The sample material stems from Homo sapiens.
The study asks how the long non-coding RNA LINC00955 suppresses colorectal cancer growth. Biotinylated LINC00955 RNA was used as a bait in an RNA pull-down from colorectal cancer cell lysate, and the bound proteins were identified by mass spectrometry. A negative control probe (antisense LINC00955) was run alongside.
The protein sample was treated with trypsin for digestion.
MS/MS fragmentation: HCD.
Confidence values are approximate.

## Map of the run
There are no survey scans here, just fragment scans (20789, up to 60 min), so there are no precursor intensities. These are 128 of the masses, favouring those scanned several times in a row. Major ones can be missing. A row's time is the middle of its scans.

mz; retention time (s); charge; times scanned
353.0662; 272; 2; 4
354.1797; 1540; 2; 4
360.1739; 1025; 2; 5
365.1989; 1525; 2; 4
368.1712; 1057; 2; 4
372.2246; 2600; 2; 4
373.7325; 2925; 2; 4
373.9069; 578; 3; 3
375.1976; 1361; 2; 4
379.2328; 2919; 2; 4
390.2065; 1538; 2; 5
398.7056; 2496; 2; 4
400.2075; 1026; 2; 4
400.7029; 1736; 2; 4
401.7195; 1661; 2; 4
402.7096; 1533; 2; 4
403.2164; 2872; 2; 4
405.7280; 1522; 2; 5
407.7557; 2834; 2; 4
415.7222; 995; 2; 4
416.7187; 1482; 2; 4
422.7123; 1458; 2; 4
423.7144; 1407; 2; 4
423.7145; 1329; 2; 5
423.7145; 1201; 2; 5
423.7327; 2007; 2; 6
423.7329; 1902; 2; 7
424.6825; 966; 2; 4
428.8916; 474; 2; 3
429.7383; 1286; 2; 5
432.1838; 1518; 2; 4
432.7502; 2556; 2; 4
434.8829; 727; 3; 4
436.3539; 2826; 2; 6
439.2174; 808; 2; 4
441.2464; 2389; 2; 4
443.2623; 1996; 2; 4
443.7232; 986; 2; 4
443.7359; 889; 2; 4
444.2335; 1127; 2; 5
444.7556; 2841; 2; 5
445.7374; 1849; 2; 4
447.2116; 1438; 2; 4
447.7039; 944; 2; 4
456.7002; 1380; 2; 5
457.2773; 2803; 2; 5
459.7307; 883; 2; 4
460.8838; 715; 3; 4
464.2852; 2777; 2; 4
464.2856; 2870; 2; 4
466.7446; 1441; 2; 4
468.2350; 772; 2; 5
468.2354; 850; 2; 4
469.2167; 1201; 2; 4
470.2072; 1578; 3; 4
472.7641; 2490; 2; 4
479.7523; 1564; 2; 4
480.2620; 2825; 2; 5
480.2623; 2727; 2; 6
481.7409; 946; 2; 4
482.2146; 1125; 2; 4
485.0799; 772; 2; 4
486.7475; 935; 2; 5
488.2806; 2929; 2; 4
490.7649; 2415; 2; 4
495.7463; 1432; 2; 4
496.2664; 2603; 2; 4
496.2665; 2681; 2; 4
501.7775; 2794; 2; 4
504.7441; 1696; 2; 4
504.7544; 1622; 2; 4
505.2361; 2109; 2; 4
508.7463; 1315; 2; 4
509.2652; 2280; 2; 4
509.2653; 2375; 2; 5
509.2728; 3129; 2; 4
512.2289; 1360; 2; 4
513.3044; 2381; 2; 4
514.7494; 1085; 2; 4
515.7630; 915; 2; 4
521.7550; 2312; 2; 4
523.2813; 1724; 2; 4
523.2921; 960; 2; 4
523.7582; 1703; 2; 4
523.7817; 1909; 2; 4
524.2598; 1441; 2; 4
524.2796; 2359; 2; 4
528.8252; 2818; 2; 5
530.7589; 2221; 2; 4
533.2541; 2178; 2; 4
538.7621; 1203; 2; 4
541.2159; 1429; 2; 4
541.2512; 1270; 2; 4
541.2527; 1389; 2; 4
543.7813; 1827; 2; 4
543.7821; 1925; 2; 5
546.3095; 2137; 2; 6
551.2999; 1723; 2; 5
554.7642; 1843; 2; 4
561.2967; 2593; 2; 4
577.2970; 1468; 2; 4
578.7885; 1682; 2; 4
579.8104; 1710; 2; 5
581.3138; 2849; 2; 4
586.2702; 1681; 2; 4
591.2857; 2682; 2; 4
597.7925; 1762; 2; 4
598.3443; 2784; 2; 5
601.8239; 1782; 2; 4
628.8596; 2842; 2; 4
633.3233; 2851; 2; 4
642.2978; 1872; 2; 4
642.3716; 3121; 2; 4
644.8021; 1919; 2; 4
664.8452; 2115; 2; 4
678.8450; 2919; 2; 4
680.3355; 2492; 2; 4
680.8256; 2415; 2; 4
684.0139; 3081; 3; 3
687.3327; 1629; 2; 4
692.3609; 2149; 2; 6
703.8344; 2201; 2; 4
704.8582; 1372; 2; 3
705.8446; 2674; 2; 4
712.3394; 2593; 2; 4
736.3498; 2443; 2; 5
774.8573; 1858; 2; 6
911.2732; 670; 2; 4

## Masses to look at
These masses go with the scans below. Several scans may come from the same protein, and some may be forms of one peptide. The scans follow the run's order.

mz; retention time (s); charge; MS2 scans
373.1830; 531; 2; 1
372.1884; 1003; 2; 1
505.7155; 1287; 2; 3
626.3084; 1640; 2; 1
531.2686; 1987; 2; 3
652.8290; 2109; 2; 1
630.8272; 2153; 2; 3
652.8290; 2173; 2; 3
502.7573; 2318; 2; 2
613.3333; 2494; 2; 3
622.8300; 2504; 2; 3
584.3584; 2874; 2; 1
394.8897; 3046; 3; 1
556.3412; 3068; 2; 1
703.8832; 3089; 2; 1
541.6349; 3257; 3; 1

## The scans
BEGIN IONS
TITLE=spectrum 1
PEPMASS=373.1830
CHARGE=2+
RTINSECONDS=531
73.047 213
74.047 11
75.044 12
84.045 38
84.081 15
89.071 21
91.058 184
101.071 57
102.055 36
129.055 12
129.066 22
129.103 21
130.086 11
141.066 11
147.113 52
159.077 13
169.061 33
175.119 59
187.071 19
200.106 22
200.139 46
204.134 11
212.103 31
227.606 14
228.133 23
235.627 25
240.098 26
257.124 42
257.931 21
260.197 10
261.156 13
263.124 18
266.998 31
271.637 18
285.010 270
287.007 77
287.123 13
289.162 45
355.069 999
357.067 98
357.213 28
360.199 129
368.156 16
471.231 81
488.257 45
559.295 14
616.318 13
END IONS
Peptide: EGAQANR - 99%
Explained peaks: {"y3": 360.199, "y4-NH3": 471.231, "y1": 175.119, "imm(Q)": 101.071, "y2": 289.162, "y4": 488.257, "imm(E-H2O)": 84.045, "a1": 102.055, "b2-H2O": 169.061, "b3-H2O": 240.098, "b2": 187.071, "y5-NH3 2+": 271.637, "b4-H2O": 368.156, "y5": 559.295, "y6": 616.318, "a2": 159.077}

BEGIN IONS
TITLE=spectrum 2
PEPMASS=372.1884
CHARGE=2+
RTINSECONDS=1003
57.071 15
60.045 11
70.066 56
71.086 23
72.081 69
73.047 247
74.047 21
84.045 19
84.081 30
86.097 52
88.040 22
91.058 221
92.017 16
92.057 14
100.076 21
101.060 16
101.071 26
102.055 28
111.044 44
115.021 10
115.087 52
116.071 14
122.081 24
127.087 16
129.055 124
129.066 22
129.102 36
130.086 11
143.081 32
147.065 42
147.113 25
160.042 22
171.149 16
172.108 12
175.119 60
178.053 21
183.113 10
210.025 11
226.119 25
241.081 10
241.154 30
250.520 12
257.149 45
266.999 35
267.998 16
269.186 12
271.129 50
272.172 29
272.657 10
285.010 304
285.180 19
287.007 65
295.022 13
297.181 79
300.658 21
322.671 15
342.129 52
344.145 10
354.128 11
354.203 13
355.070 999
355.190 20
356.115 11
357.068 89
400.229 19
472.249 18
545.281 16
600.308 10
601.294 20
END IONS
Peptide: AAEAEPR - 85%
Explained peaks: {"y1": 175.119, "imm(P)": 70.066, "a2": 115.087, "b2": 143.081, "y2": 272.172, "imm(E)": 102.055, "y5": 601.294, "imm(E-H2O)": 84.045, "y4": 472.249}

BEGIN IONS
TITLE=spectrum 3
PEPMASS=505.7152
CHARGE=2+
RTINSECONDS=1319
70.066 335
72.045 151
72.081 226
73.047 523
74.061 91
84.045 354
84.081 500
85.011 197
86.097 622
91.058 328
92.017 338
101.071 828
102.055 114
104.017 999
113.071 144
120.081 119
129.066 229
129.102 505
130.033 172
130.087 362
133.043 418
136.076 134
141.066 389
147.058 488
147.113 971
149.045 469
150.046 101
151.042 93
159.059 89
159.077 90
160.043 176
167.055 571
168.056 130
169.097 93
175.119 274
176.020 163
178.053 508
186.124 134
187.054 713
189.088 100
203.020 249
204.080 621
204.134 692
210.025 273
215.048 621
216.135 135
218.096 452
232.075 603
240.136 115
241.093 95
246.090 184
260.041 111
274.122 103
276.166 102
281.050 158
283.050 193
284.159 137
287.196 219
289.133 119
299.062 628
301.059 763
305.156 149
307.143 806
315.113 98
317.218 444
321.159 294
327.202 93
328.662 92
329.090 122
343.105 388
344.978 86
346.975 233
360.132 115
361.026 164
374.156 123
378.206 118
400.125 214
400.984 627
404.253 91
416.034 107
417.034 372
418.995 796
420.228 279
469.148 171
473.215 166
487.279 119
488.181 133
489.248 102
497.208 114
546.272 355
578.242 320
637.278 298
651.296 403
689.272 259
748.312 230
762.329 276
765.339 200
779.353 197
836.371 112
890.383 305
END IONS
Peptide: C(cam)AQGC(pam)IC(cam)K - 70%
Explained peaks: {"y1": 147.113, "imm(Q)": 101.071, "y2": 307.143, "imm(L/I)": 86.097, "a2": 204.080, "b2": 232.075, "y1-H2O": 129.102, "imm(K-NH3)": 84.081, "a1": 133.043, "y5": 651.296, "b3-NH3": 343.105, "y1-NH3": 130.087, "imm(Q-NH3)": 84.045, "y3": 420.228, "y6-NH3": 762.329, "b4-NH3": 400.125, "y6": 779.353, "internal QGC(pam)I": 473.215, "y2-H2O": 289.133, "b3": 360.132}

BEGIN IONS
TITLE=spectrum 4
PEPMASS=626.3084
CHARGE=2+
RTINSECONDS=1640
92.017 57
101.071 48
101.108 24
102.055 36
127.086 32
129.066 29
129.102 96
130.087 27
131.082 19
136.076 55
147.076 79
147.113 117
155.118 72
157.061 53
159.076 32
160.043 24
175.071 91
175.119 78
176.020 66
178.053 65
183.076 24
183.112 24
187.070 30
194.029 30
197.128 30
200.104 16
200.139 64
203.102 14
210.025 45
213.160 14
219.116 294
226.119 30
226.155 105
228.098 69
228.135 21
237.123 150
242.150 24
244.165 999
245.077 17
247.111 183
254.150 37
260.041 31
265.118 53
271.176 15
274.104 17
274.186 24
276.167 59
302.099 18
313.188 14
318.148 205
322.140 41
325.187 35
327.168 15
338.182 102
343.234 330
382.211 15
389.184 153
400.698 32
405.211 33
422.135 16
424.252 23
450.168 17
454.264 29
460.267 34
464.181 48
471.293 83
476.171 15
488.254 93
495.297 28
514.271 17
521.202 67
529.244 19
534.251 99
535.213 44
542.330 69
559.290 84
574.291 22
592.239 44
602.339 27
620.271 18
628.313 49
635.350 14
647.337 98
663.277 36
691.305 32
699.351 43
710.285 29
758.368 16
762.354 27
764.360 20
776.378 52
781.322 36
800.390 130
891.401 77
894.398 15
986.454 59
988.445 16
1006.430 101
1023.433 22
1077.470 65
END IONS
Peptide: M(ox)VAAVAC(triox)AQVPK - 90%
Explained peaks: {"y2": 244.165, "y3": 343.234, "a2": 219.116, "b3": 318.148, "b2": 247.111, "b4": 389.184, "y1": 147.113, "y2-H2O": 226.155, "y1-H2O": 129.102, "b5": 488.254, "b6": 559.290, "y4": 471.293, "y5": 542.330, "internal QV-CO": 200.139, "imm(Q)": 101.071, "b3-CH4SO": 254.150, "b8": 781.322, "b4-CH4SO": 325.187, "internal VP": 197.128, "b7": 710.285, "y4-NH3": 454.264, "y1-NH3": 130.087, "b2-CH4SO": 183.112, "internal VAA": 242.150, "imm(K)": 101.108, "b5-CH4SO": 424.252, "internal QV": 228.135, "y7": 764.360, "internal C(triox)AQV": 450.168, "internal AC(triox)AQ": 422.135, "internal AQ": 200.104, "internal AAVA": 313.188}

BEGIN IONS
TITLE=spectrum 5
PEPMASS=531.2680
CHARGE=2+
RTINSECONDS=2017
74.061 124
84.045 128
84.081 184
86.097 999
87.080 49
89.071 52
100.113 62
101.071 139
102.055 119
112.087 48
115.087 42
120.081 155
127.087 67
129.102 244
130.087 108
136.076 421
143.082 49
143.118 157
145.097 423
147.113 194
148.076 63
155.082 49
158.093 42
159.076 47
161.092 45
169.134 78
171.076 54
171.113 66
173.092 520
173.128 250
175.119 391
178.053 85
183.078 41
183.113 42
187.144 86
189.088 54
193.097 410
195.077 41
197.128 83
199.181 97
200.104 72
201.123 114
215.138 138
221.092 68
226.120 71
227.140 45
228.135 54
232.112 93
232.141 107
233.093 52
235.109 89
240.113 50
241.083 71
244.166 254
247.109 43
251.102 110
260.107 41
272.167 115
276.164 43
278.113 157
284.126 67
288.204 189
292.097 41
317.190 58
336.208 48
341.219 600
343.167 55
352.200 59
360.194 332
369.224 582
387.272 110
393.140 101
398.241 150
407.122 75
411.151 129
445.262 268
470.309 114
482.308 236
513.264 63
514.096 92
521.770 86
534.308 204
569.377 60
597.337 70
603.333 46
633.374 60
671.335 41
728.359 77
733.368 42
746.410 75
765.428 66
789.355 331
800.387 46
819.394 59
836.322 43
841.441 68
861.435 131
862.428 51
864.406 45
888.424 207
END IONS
Peptide: (cam)-YGINTDPPK - 45%; else YGINTD(cam)PPK - 30%
Explained peaks for the first candidate: {"imm(L/I)": 86.097, "y3": 341.219, "imm(Y)": 136.076, "a1": 193.097, "y2": 244.166, "y1-H2O": 129.102, "y1": 147.113, "imm(K-NH3)": 84.081, "b2": 278.113, "imm(T)": 74.061, "y1-NH3": 130.087, "b1": 221.092, "y8": 841.441, "y2-NH3": 227.140, "y6": 671.335}

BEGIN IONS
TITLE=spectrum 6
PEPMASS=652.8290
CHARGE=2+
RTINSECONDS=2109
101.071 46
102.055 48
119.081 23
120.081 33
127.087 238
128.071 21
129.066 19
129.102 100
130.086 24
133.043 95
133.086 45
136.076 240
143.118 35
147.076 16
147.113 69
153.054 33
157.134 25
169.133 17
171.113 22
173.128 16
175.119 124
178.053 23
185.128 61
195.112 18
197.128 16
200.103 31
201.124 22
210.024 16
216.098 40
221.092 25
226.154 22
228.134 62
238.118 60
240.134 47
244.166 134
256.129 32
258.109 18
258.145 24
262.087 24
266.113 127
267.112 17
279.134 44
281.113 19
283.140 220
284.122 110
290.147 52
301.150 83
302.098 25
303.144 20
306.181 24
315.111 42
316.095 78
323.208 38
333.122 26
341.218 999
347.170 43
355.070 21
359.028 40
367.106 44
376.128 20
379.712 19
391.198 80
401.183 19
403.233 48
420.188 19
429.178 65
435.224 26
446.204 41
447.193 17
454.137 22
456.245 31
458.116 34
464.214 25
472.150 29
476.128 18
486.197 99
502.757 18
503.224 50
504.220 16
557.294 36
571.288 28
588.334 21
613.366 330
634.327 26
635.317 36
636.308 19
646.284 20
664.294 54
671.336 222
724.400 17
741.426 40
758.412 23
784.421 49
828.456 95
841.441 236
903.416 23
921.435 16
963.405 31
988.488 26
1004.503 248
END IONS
Peptide: EK(carb)YGINTDPPK - 90%
Explained peaks: {"y3": 341.218, "y9": 1004.503, "imm(Y)": 136.076, "y8": 841.441, "y6": 671.336, "b2-H2O": 283.140, "y2": 244.166, "b2-NH3": 284.122, "y1-H2O": 129.102, "b2": 301.150, "y1": 147.113, "internal IN": 228.134, "b4-H2O": 503.224, "y7": 784.421, "a1": 102.055, "b3-H2O": 446.204, "internal NT": 216.098, "y3-H2O": 323.208, "y5": 557.294, "internal GI-CO": 143.118, "y4": 456.245, "b3": 464.214, "internal YG": 221.092, "y1-NH3": 130.086, "y2-H2O": 226.154, "internal GI": 171.113, "y9 2+": 502.757, "internal PP": 195.112}

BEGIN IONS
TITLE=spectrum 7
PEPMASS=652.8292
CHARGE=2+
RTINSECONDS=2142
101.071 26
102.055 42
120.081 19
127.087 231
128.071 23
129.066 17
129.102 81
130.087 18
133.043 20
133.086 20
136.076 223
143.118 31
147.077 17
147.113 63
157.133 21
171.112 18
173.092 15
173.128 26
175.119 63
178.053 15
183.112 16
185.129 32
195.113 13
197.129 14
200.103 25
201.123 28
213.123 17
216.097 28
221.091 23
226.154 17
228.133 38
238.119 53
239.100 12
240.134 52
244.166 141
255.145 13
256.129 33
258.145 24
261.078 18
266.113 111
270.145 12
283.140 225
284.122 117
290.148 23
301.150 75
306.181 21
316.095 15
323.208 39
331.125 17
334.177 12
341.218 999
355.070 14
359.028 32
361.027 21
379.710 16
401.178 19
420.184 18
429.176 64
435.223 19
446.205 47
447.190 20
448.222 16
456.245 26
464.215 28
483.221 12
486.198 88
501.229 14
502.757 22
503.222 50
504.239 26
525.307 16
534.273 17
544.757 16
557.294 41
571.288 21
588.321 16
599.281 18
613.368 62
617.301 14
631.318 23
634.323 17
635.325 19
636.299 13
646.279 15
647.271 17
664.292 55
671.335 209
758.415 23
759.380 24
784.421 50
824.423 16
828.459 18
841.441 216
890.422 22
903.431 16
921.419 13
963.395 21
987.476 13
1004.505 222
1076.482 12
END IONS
Same precursor as scan 6. Recurring here: that scan's y3, y4, y5, y6, y7, y8, y9 and y9 2+.
Peptide: EK(carb)YGINTDPPK - 90%
Explained peaks: {"y3": 341.218, "b2-H2O": 283.140, "imm(Y)": 136.076, "y9": 1004.505, "y8": 841.441, "y6": 671.335, "y2": 244.166, "b2-NH3": 284.122, "y1-H2O": 129.102, "b2": 301.150, "y1": 147.113, "y7": 784.421, "b4-H2O": 503.222, "b3-H2O": 446.205, "a1": 102.055, "y5": 557.294, "y3-H2O": 323.208, "internal IN": 228.133, "internal GI-CO": 143.118, "internal NT": 216.097, "b3": 464.215, "y4": 456.245, "internal YG": 221.091, "y9 2+": 502.757, "b3-NH3": 447.190, "y1-NH3": 130.087, "internal GI": 171.112, "y2-H2O": 226.154, "internal NTD": 331.125, "b5": 634.323, "internal YGIN": 448.222, "y8-NH3": 824.423, "internal PP": 195.113, "y9-NH3": 987.476, "y5-H2O 2+": 270.145, "internal YGI": 334.177}

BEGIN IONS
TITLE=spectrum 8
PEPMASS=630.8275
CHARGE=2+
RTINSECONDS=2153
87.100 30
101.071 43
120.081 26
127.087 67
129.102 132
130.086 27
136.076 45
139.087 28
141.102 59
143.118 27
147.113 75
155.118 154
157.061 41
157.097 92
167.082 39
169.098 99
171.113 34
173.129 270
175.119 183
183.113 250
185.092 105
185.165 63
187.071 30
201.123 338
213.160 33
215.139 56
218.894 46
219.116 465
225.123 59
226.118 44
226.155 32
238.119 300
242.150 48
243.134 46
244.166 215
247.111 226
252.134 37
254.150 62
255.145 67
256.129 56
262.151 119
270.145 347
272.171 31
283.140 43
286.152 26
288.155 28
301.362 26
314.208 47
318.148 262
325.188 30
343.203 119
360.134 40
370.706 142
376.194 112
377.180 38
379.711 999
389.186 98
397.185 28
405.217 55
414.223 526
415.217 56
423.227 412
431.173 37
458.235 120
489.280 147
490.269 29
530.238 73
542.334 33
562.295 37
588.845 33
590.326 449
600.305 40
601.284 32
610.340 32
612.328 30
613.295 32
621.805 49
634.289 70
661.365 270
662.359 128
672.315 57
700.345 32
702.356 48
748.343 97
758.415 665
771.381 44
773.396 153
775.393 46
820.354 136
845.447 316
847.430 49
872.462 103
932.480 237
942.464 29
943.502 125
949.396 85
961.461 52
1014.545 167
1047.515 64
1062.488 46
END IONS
Relative to scan 4, this peptide measures about 9.04 Da heavier. The peaks in common include that scan's b2, b3, b4, y1, y2 and y5. Moved by the same mass: that scan's y7 to 773.396.
Peptide: M(ox)VAAVAC(cam)AQVPK - 99%
Explained peaks: {"a2": 219.116, "b3": 318.148, "b2-CH4SO": 183.113, "b2": 247.111, "y2": 244.166, "y10": 1014.545, "y7": 773.396, "y1-H2O": 129.102, "y9": 943.502, "y8": 872.462, "b4": 389.186, "y1": 147.113, "b3-CH4SO": 254.150, "y6": 702.356, "imm(Q)": 101.071, "y5": 542.334, "y2-H2O": 226.155, "b4-CH4SO": 325.188, "y1-NH3": 130.086}
Further peaks fit a co-eluting peptide: SLLEGEGSSGGGGR (2+, m/z 631.80): y1 175.119, b2 201.123, b3 314.208, y8 634.289, y10 820.354, y11 949.396, y12 1062.488

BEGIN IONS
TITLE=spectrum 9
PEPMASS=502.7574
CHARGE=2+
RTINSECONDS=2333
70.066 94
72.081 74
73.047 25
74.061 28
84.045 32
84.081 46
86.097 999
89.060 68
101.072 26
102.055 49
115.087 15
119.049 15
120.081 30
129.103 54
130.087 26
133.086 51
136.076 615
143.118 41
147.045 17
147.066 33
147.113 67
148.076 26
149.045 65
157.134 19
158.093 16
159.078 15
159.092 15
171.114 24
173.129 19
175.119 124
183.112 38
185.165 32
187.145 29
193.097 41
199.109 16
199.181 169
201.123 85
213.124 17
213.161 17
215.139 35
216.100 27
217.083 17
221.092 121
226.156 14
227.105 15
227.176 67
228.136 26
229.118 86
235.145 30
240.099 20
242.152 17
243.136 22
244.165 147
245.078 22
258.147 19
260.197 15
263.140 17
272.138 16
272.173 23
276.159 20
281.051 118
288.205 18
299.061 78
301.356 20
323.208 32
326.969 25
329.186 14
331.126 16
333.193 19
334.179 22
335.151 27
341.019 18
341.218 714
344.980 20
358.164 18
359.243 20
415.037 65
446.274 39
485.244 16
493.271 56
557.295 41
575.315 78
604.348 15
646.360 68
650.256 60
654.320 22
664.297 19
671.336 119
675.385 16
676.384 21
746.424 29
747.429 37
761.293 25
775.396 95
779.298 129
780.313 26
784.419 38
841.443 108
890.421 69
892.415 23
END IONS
Compared with scan 6, this peptide measures about 300.14 Da lighter. Shared peaks include scan 6's y1, y2, y3, y5, y6, y7 and y8.
Peptide: YGINTDPPK - 99%
Explained peaks: {"imm(L/I)": 86.097, "y3": 341.218, "imm(Y)": 136.076, "y2": 244.165, "b2": 221.092, "y6": 671.336, "y8": 841.443, "imm(P)": 70.066, "y1": 147.113, "y1-H2O": 129.103, "imm(K-NH3)": 84.081, "y5": 557.295, "a2": 193.097, "internal GI-CO": 143.118, "y7": 784.419, "y3-H2O": 323.208, "imm(T)": 74.061, "internal NT": 216.100, "y1-NH3": 130.087, "internal IN": 228.136, "internal GI": 171.114, "b3": 334.179, "b6": 664.297, "internal TD": 217.083, "internal NTD": 331.126, "y2-H2O": 226.156}

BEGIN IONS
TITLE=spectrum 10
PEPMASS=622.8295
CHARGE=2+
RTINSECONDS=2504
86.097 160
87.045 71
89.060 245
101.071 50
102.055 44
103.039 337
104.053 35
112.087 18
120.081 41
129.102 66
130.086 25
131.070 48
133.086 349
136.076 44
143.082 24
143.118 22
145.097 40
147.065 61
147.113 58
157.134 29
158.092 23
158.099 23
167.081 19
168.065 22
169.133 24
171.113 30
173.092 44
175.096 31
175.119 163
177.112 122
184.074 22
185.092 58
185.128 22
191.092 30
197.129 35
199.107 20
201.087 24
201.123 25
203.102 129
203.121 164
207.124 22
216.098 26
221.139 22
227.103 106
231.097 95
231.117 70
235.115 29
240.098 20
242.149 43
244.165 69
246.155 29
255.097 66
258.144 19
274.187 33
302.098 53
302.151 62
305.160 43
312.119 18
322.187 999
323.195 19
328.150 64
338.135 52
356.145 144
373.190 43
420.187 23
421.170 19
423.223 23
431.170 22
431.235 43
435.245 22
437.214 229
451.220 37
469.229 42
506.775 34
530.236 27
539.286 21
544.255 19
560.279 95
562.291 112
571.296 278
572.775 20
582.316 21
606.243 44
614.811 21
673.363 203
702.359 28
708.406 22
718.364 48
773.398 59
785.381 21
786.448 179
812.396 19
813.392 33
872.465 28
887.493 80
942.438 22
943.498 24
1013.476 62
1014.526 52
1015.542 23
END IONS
Against scan 8, the neutral mass is about 16.00 Da lighter. Shared peaks include scan 8's y1, y2, y6, y7, y8 and y9. Moved by the same mass: that scan's b2 to 231.117, b3 to 302.151, b4 to 373.190.
Peptide: MVAAVAC(cam)AQVPK - 90%
Explained peaks: {"a2": 203.121, "b2": 231.117, "y2": 244.165, "y1-H2O": 129.102, "b3": 302.151, "y7": 773.398, "y1": 147.113, "imm(Q)": 101.071, "b4": 373.190, "imm(M)": 104.053, "y6": 702.359, "y8": 872.465, "y1-NH3": 130.086, "y9": 943.498}

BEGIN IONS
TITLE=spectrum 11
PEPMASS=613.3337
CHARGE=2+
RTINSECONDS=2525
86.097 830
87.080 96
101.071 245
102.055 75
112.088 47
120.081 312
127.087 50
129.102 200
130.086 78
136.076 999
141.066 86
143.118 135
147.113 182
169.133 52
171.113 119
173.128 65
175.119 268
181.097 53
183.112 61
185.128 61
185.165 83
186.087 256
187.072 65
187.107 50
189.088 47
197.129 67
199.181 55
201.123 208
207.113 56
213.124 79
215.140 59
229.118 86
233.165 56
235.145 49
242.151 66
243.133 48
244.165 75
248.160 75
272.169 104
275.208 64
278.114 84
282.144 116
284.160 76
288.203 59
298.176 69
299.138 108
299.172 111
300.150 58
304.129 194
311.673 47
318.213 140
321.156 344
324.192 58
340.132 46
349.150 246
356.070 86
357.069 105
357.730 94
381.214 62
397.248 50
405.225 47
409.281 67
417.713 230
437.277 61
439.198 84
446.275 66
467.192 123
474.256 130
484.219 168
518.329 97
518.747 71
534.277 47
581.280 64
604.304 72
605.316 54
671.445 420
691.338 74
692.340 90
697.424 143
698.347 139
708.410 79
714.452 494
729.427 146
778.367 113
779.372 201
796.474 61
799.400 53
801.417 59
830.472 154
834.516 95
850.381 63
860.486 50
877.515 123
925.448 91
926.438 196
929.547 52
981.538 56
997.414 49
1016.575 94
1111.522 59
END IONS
Peptide: GGAYYPVTVK(carb)K - 90%
Explained peaks: {"imm(Y)": 136.076, "y6": 714.452, "a4": 321.156, "b3": 186.087, "b4": 349.150, "y1-H2O": 129.102, "y1": 147.113, "y6-NH3": 697.424, "y2": 318.213, "y7": 877.515, "y4": 518.329, "y6 2+": 357.730, "y1-NH3": 130.086, "internal PVT": 298.176, "y7-NH3": 860.486, "internal PVTV": 397.248}

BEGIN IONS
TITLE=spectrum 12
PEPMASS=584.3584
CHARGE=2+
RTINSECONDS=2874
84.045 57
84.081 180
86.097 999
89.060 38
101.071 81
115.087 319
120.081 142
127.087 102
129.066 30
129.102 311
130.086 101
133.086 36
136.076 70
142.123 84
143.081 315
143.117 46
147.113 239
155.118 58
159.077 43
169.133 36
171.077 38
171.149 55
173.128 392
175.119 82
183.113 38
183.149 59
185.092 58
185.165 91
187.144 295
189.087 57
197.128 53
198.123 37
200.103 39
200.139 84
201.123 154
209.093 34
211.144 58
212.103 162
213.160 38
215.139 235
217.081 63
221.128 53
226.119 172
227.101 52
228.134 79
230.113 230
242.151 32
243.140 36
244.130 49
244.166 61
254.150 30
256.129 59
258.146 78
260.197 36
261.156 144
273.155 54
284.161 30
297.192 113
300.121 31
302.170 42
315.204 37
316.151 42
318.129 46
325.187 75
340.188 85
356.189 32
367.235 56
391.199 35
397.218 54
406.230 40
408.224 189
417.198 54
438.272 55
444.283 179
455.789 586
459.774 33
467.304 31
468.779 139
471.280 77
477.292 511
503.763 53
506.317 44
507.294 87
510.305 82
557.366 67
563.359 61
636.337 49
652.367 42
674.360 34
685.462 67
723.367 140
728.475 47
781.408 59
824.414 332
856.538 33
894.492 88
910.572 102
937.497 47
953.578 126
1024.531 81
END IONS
Peptide: ITPQK(carb)LPSLK - 90%
Explained peaks: {"imm(L/I)": 86.097, "y8 2+": 477.292, "y1-H2O": 129.102, "a2": 187.144, "y1": 147.113, "b2": 215.139, "imm(K-NH3)": 84.081, "y4": 444.283, "y8-NH3 2+": 468.779, "y8": 953.578, "y1-NH3": 130.086, "internal PQK(carb)L": 510.305, "imm(Q)": 101.071, "y5": 557.366, "imm(Q-NH3)": 84.045, "internal PQK(carb)": 397.218, "b2-H2O": 197.128, "y2": 260.197}

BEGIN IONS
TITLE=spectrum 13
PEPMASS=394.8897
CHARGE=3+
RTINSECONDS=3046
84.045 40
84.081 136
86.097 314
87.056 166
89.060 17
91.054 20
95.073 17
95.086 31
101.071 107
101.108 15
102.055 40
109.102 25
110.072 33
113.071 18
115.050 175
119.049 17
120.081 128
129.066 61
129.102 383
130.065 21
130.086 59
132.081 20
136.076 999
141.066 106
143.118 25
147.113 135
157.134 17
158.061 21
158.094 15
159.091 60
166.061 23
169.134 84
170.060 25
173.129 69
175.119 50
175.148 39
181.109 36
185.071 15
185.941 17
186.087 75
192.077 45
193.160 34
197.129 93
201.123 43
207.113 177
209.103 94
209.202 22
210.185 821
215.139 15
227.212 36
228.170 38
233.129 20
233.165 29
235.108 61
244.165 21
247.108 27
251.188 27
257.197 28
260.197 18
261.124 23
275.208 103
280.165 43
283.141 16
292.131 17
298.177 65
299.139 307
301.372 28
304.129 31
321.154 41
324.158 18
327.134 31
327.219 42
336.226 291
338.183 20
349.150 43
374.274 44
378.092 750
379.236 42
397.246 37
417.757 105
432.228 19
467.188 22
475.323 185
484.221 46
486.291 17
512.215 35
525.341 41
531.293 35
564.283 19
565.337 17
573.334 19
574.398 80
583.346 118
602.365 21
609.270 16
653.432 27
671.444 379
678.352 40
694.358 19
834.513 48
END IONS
Compared with scan 11, the neutral mass is about 43.01 Da lighter. Recurring here: that scan's b3, b4 and y1. Shifted by that mass, divided by the ion's charge: scan 11's y2 to 275.208, y4 to 475.323, y6 to 671.444, y6 2+ to 336.226, y7 to 834.513.
Peptide: GGAYYPVTVKK - 99%
Explained peaks: {"imm(Y)": 136.076, "y1-H2O": 129.102, "y6": 671.444, "y6 2+": 336.226, "y4": 475.323, "b2": 115.050, "a2": 87.056, "imm(K-NH3)": 84.081, "y1": 147.113, "y7 2+": 417.757, "y2": 275.208, "y5": 574.398, "b3": 186.087, "internal PVT": 298.177, "y1-NH3": 130.086, "y7": 834.513, "a5": 484.221, "y3": 374.274, "internal PVT-H2O": 280.165, "b4": 349.150, "y6-H2O 2+": 327.219, "internal PVTVK": 525.341, "a4": 321.154, "internal PVTV": 397.246, "b5": 512.215, "y2-H2O": 257.197, "y6-H2O": 653.432, "internal GAY": 292.131, "b6": 609.270, "imm(K)": 101.108, "a3": 158.094}

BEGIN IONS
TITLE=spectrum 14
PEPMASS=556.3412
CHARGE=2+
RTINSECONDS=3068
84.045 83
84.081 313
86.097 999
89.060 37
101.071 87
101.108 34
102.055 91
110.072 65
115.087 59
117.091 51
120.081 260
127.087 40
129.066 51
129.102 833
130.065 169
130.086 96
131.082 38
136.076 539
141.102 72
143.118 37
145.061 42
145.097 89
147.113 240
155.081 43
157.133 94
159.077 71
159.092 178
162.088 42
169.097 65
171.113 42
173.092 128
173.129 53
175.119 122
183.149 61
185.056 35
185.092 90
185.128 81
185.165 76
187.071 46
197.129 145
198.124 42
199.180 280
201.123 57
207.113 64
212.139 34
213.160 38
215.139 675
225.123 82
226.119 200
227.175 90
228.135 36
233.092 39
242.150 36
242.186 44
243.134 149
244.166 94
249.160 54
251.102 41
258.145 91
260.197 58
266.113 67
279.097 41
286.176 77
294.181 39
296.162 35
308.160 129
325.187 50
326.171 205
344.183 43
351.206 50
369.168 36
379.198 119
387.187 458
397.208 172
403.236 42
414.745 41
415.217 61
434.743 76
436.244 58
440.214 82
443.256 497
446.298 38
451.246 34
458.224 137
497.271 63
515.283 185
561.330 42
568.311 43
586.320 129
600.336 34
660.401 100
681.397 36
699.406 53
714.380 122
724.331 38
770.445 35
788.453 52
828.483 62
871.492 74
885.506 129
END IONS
Peptide: LLPQVDSVLK - 99%
Explained peaks: {"imm(L/I)": 86.097, "y1-H2O": 129.102, "y8 2+": 443.256, "imm(K-NH3)": 84.081, "a2": 199.180, "y1": 147.113, "y8": 885.506, "y6": 660.401, "y1-NH3": 130.086, "b2": 227.175, "imm(Q)": 101.071, "imm(Q-NH3)": 84.045, "internal PQVD": 440.214, "y8-NH3 2+": 434.743, "internal DSVL": 415.217, "y2": 260.197, "y7": 788.453, "internal PQV": 325.187, "y2-H2O": 242.186, "y5": 561.330, "y4": 446.298, "y7-H2O": 770.445, "imm(K)": 101.108}

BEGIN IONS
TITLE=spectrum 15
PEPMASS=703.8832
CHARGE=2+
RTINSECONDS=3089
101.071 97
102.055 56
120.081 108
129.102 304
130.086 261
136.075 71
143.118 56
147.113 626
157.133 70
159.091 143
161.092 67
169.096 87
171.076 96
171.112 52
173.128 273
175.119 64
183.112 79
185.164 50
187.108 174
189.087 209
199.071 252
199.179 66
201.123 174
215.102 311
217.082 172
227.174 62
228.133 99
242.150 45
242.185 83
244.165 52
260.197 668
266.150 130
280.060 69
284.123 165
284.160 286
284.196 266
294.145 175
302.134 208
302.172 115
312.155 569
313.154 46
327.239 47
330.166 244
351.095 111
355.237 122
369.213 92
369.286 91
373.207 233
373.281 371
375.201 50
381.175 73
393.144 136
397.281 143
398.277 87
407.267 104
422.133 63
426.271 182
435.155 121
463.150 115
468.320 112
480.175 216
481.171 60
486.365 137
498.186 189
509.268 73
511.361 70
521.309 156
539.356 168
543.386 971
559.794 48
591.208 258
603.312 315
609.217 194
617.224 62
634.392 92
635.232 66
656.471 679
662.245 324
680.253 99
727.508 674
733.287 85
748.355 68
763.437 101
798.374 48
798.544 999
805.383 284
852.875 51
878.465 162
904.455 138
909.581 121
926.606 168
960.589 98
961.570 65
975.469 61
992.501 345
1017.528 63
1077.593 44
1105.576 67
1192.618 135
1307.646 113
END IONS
Peptide: ESLC(triox)QAALGLILK - 90%
Explained peaks: {"y8": 798.544, "y5": 543.386, "y6": 656.471, "y7": 727.508, "y2": 260.197, "y1": 147.113, "b3-H2O": 312.155, "y3": 373.281, "b6-H2O": 662.245, "y1-H2O": 129.102, "internal SL-CO": 173.128, "internal LGL": 284.196, "y1-NH3": 130.086, "b5-H2O": 591.208, "b2-H2O": 199.071, "b3": 330.166, "internal SLC(triox)Q": 480.175, "a2": 189.087, "b5": 609.217, "internal SL": 201.123, "b2": 217.082, "y9": 926.606, "internal LGLI": 397.281, "y4": 486.365, "internal LC(triox)Q": 393.144, "y9-NH3": 909.581, "a3": 302.172, "b4-H2O": 463.150, "internal C(triox)QA": 351.095, "b6": 680.253, "imm(Q)": 101.071, "b7-H2O": 733.287, "y2-H2O": 242.185, "internal SL-H2O": 183.112, "internal C(triox)Q": 280.060, "internal LI-CO": 199.179, "internal C(triox)QAA": 422.133, "internal LI": 227.174, "a1": 102.055, "internal LG-CO": 143.118, "internal LG": 171.112, "internal ALG": 242.150, "y10": 1077.593}

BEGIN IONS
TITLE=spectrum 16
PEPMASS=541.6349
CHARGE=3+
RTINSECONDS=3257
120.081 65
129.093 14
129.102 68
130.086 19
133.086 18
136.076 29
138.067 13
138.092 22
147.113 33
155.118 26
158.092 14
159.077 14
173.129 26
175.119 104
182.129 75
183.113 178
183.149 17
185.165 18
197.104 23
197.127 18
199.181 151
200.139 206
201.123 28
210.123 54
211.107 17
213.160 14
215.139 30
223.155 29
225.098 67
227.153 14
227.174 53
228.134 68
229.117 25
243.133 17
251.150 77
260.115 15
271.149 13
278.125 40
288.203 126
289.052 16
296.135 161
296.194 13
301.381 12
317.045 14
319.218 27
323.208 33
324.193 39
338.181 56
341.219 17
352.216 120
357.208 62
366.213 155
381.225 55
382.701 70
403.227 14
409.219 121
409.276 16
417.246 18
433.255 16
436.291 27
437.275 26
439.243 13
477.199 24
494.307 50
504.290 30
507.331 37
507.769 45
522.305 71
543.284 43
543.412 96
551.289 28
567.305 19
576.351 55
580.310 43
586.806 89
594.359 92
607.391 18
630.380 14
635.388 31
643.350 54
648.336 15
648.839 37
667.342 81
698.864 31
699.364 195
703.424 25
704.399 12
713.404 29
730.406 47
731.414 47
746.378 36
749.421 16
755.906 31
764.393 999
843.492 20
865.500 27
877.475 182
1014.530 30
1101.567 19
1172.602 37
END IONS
Peptide: (pyro)-QILIASHLPSYELR - 99%
Explained peaks: {"y6": 764.393, "y7": 877.475, "internal ASH": 296.135, "y2": 288.203, "internal IASH": 409.219, "y1": 175.119, "y10 2+": 586.806, "y5": 667.342, "y6 2+": 382.701, "internal SHL": 338.181, "y11 2+": 643.350, "y8 2+": 507.769, "y4": 580.310, "internal ASH-H2O": 278.125, "y10": 1172.602, "y6-H2O": 746.378, "y8": 1014.530, "imm(Y)": 136.076, "y9 2+": 551.289, "internal PSYE": 477.199, "y9": 1101.567, "a2": 197.127, "y3": 417.246, "y1-NH3": 158.092, "y7 2+": 439.243}

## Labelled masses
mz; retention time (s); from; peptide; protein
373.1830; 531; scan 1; EGAQANR; MCCC1
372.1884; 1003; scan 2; AAEAEPR; EIF3B
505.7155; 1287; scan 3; C(cam)AQGC(pam)IC(cam)K (uncertain); MT2A (or a close relative), if the peptide is right
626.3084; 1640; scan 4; M(ox)VAAVAC(triox)AQVPK; MCCC2
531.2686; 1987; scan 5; (cam)-YGINTDPPK (only a guess); SF3B6, if the peptide is right
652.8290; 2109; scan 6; EK(carb)YGINTDPPK; SF3B6
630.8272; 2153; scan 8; M(ox)VAAVAC(cam)AQVPK; MCCC2
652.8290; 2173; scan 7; EK(carb)YGINTDPPK; SF3B6
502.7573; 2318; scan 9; YGINTDPPK; SF3B6
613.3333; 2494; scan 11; GGAYYPVTVK(carb)K; MCCC2
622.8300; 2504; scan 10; MVAAVAC(cam)AQVPK; MCCC2
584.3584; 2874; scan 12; ITPQK(carb)LPSLK; AP3M1
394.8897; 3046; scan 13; GGAYYPVTVKK; MCCC2
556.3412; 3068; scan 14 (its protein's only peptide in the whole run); LLPQVDSVLK; ZCCHC2 (rests on one peptide)
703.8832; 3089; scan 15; ESLC(triox)QAALGLILK; MCCC1
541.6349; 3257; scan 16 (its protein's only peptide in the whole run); (pyro)-QILIASHLPSYELR; ACACB (rests on one peptide)

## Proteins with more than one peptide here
- Scans 1 and 15: 2 peptides of Methylcrotonoyl-CoA carboxylase subunit alpha, mitochondrial (MCCC1, Q96RQ3). These scans cover residues 506-518 and 701-707 of its 725 residues.
- Scans 4, 8, 10, 11 and 13: 2 peptides of Methylcrotonoyl-CoA carboxylase beta chain, mitochondrial (MCCC2, Q9HCC0). These scans cover residues 142-152 and 425-436 of its 563 residues.
- Scans 6, 7 and 9: 2 peptides of Splicing factor 3B subunit 6 (SF3B6, Q9Y3B4). These scans cover residues 115-125 of its 125 residues. Scan 5 may belong here too.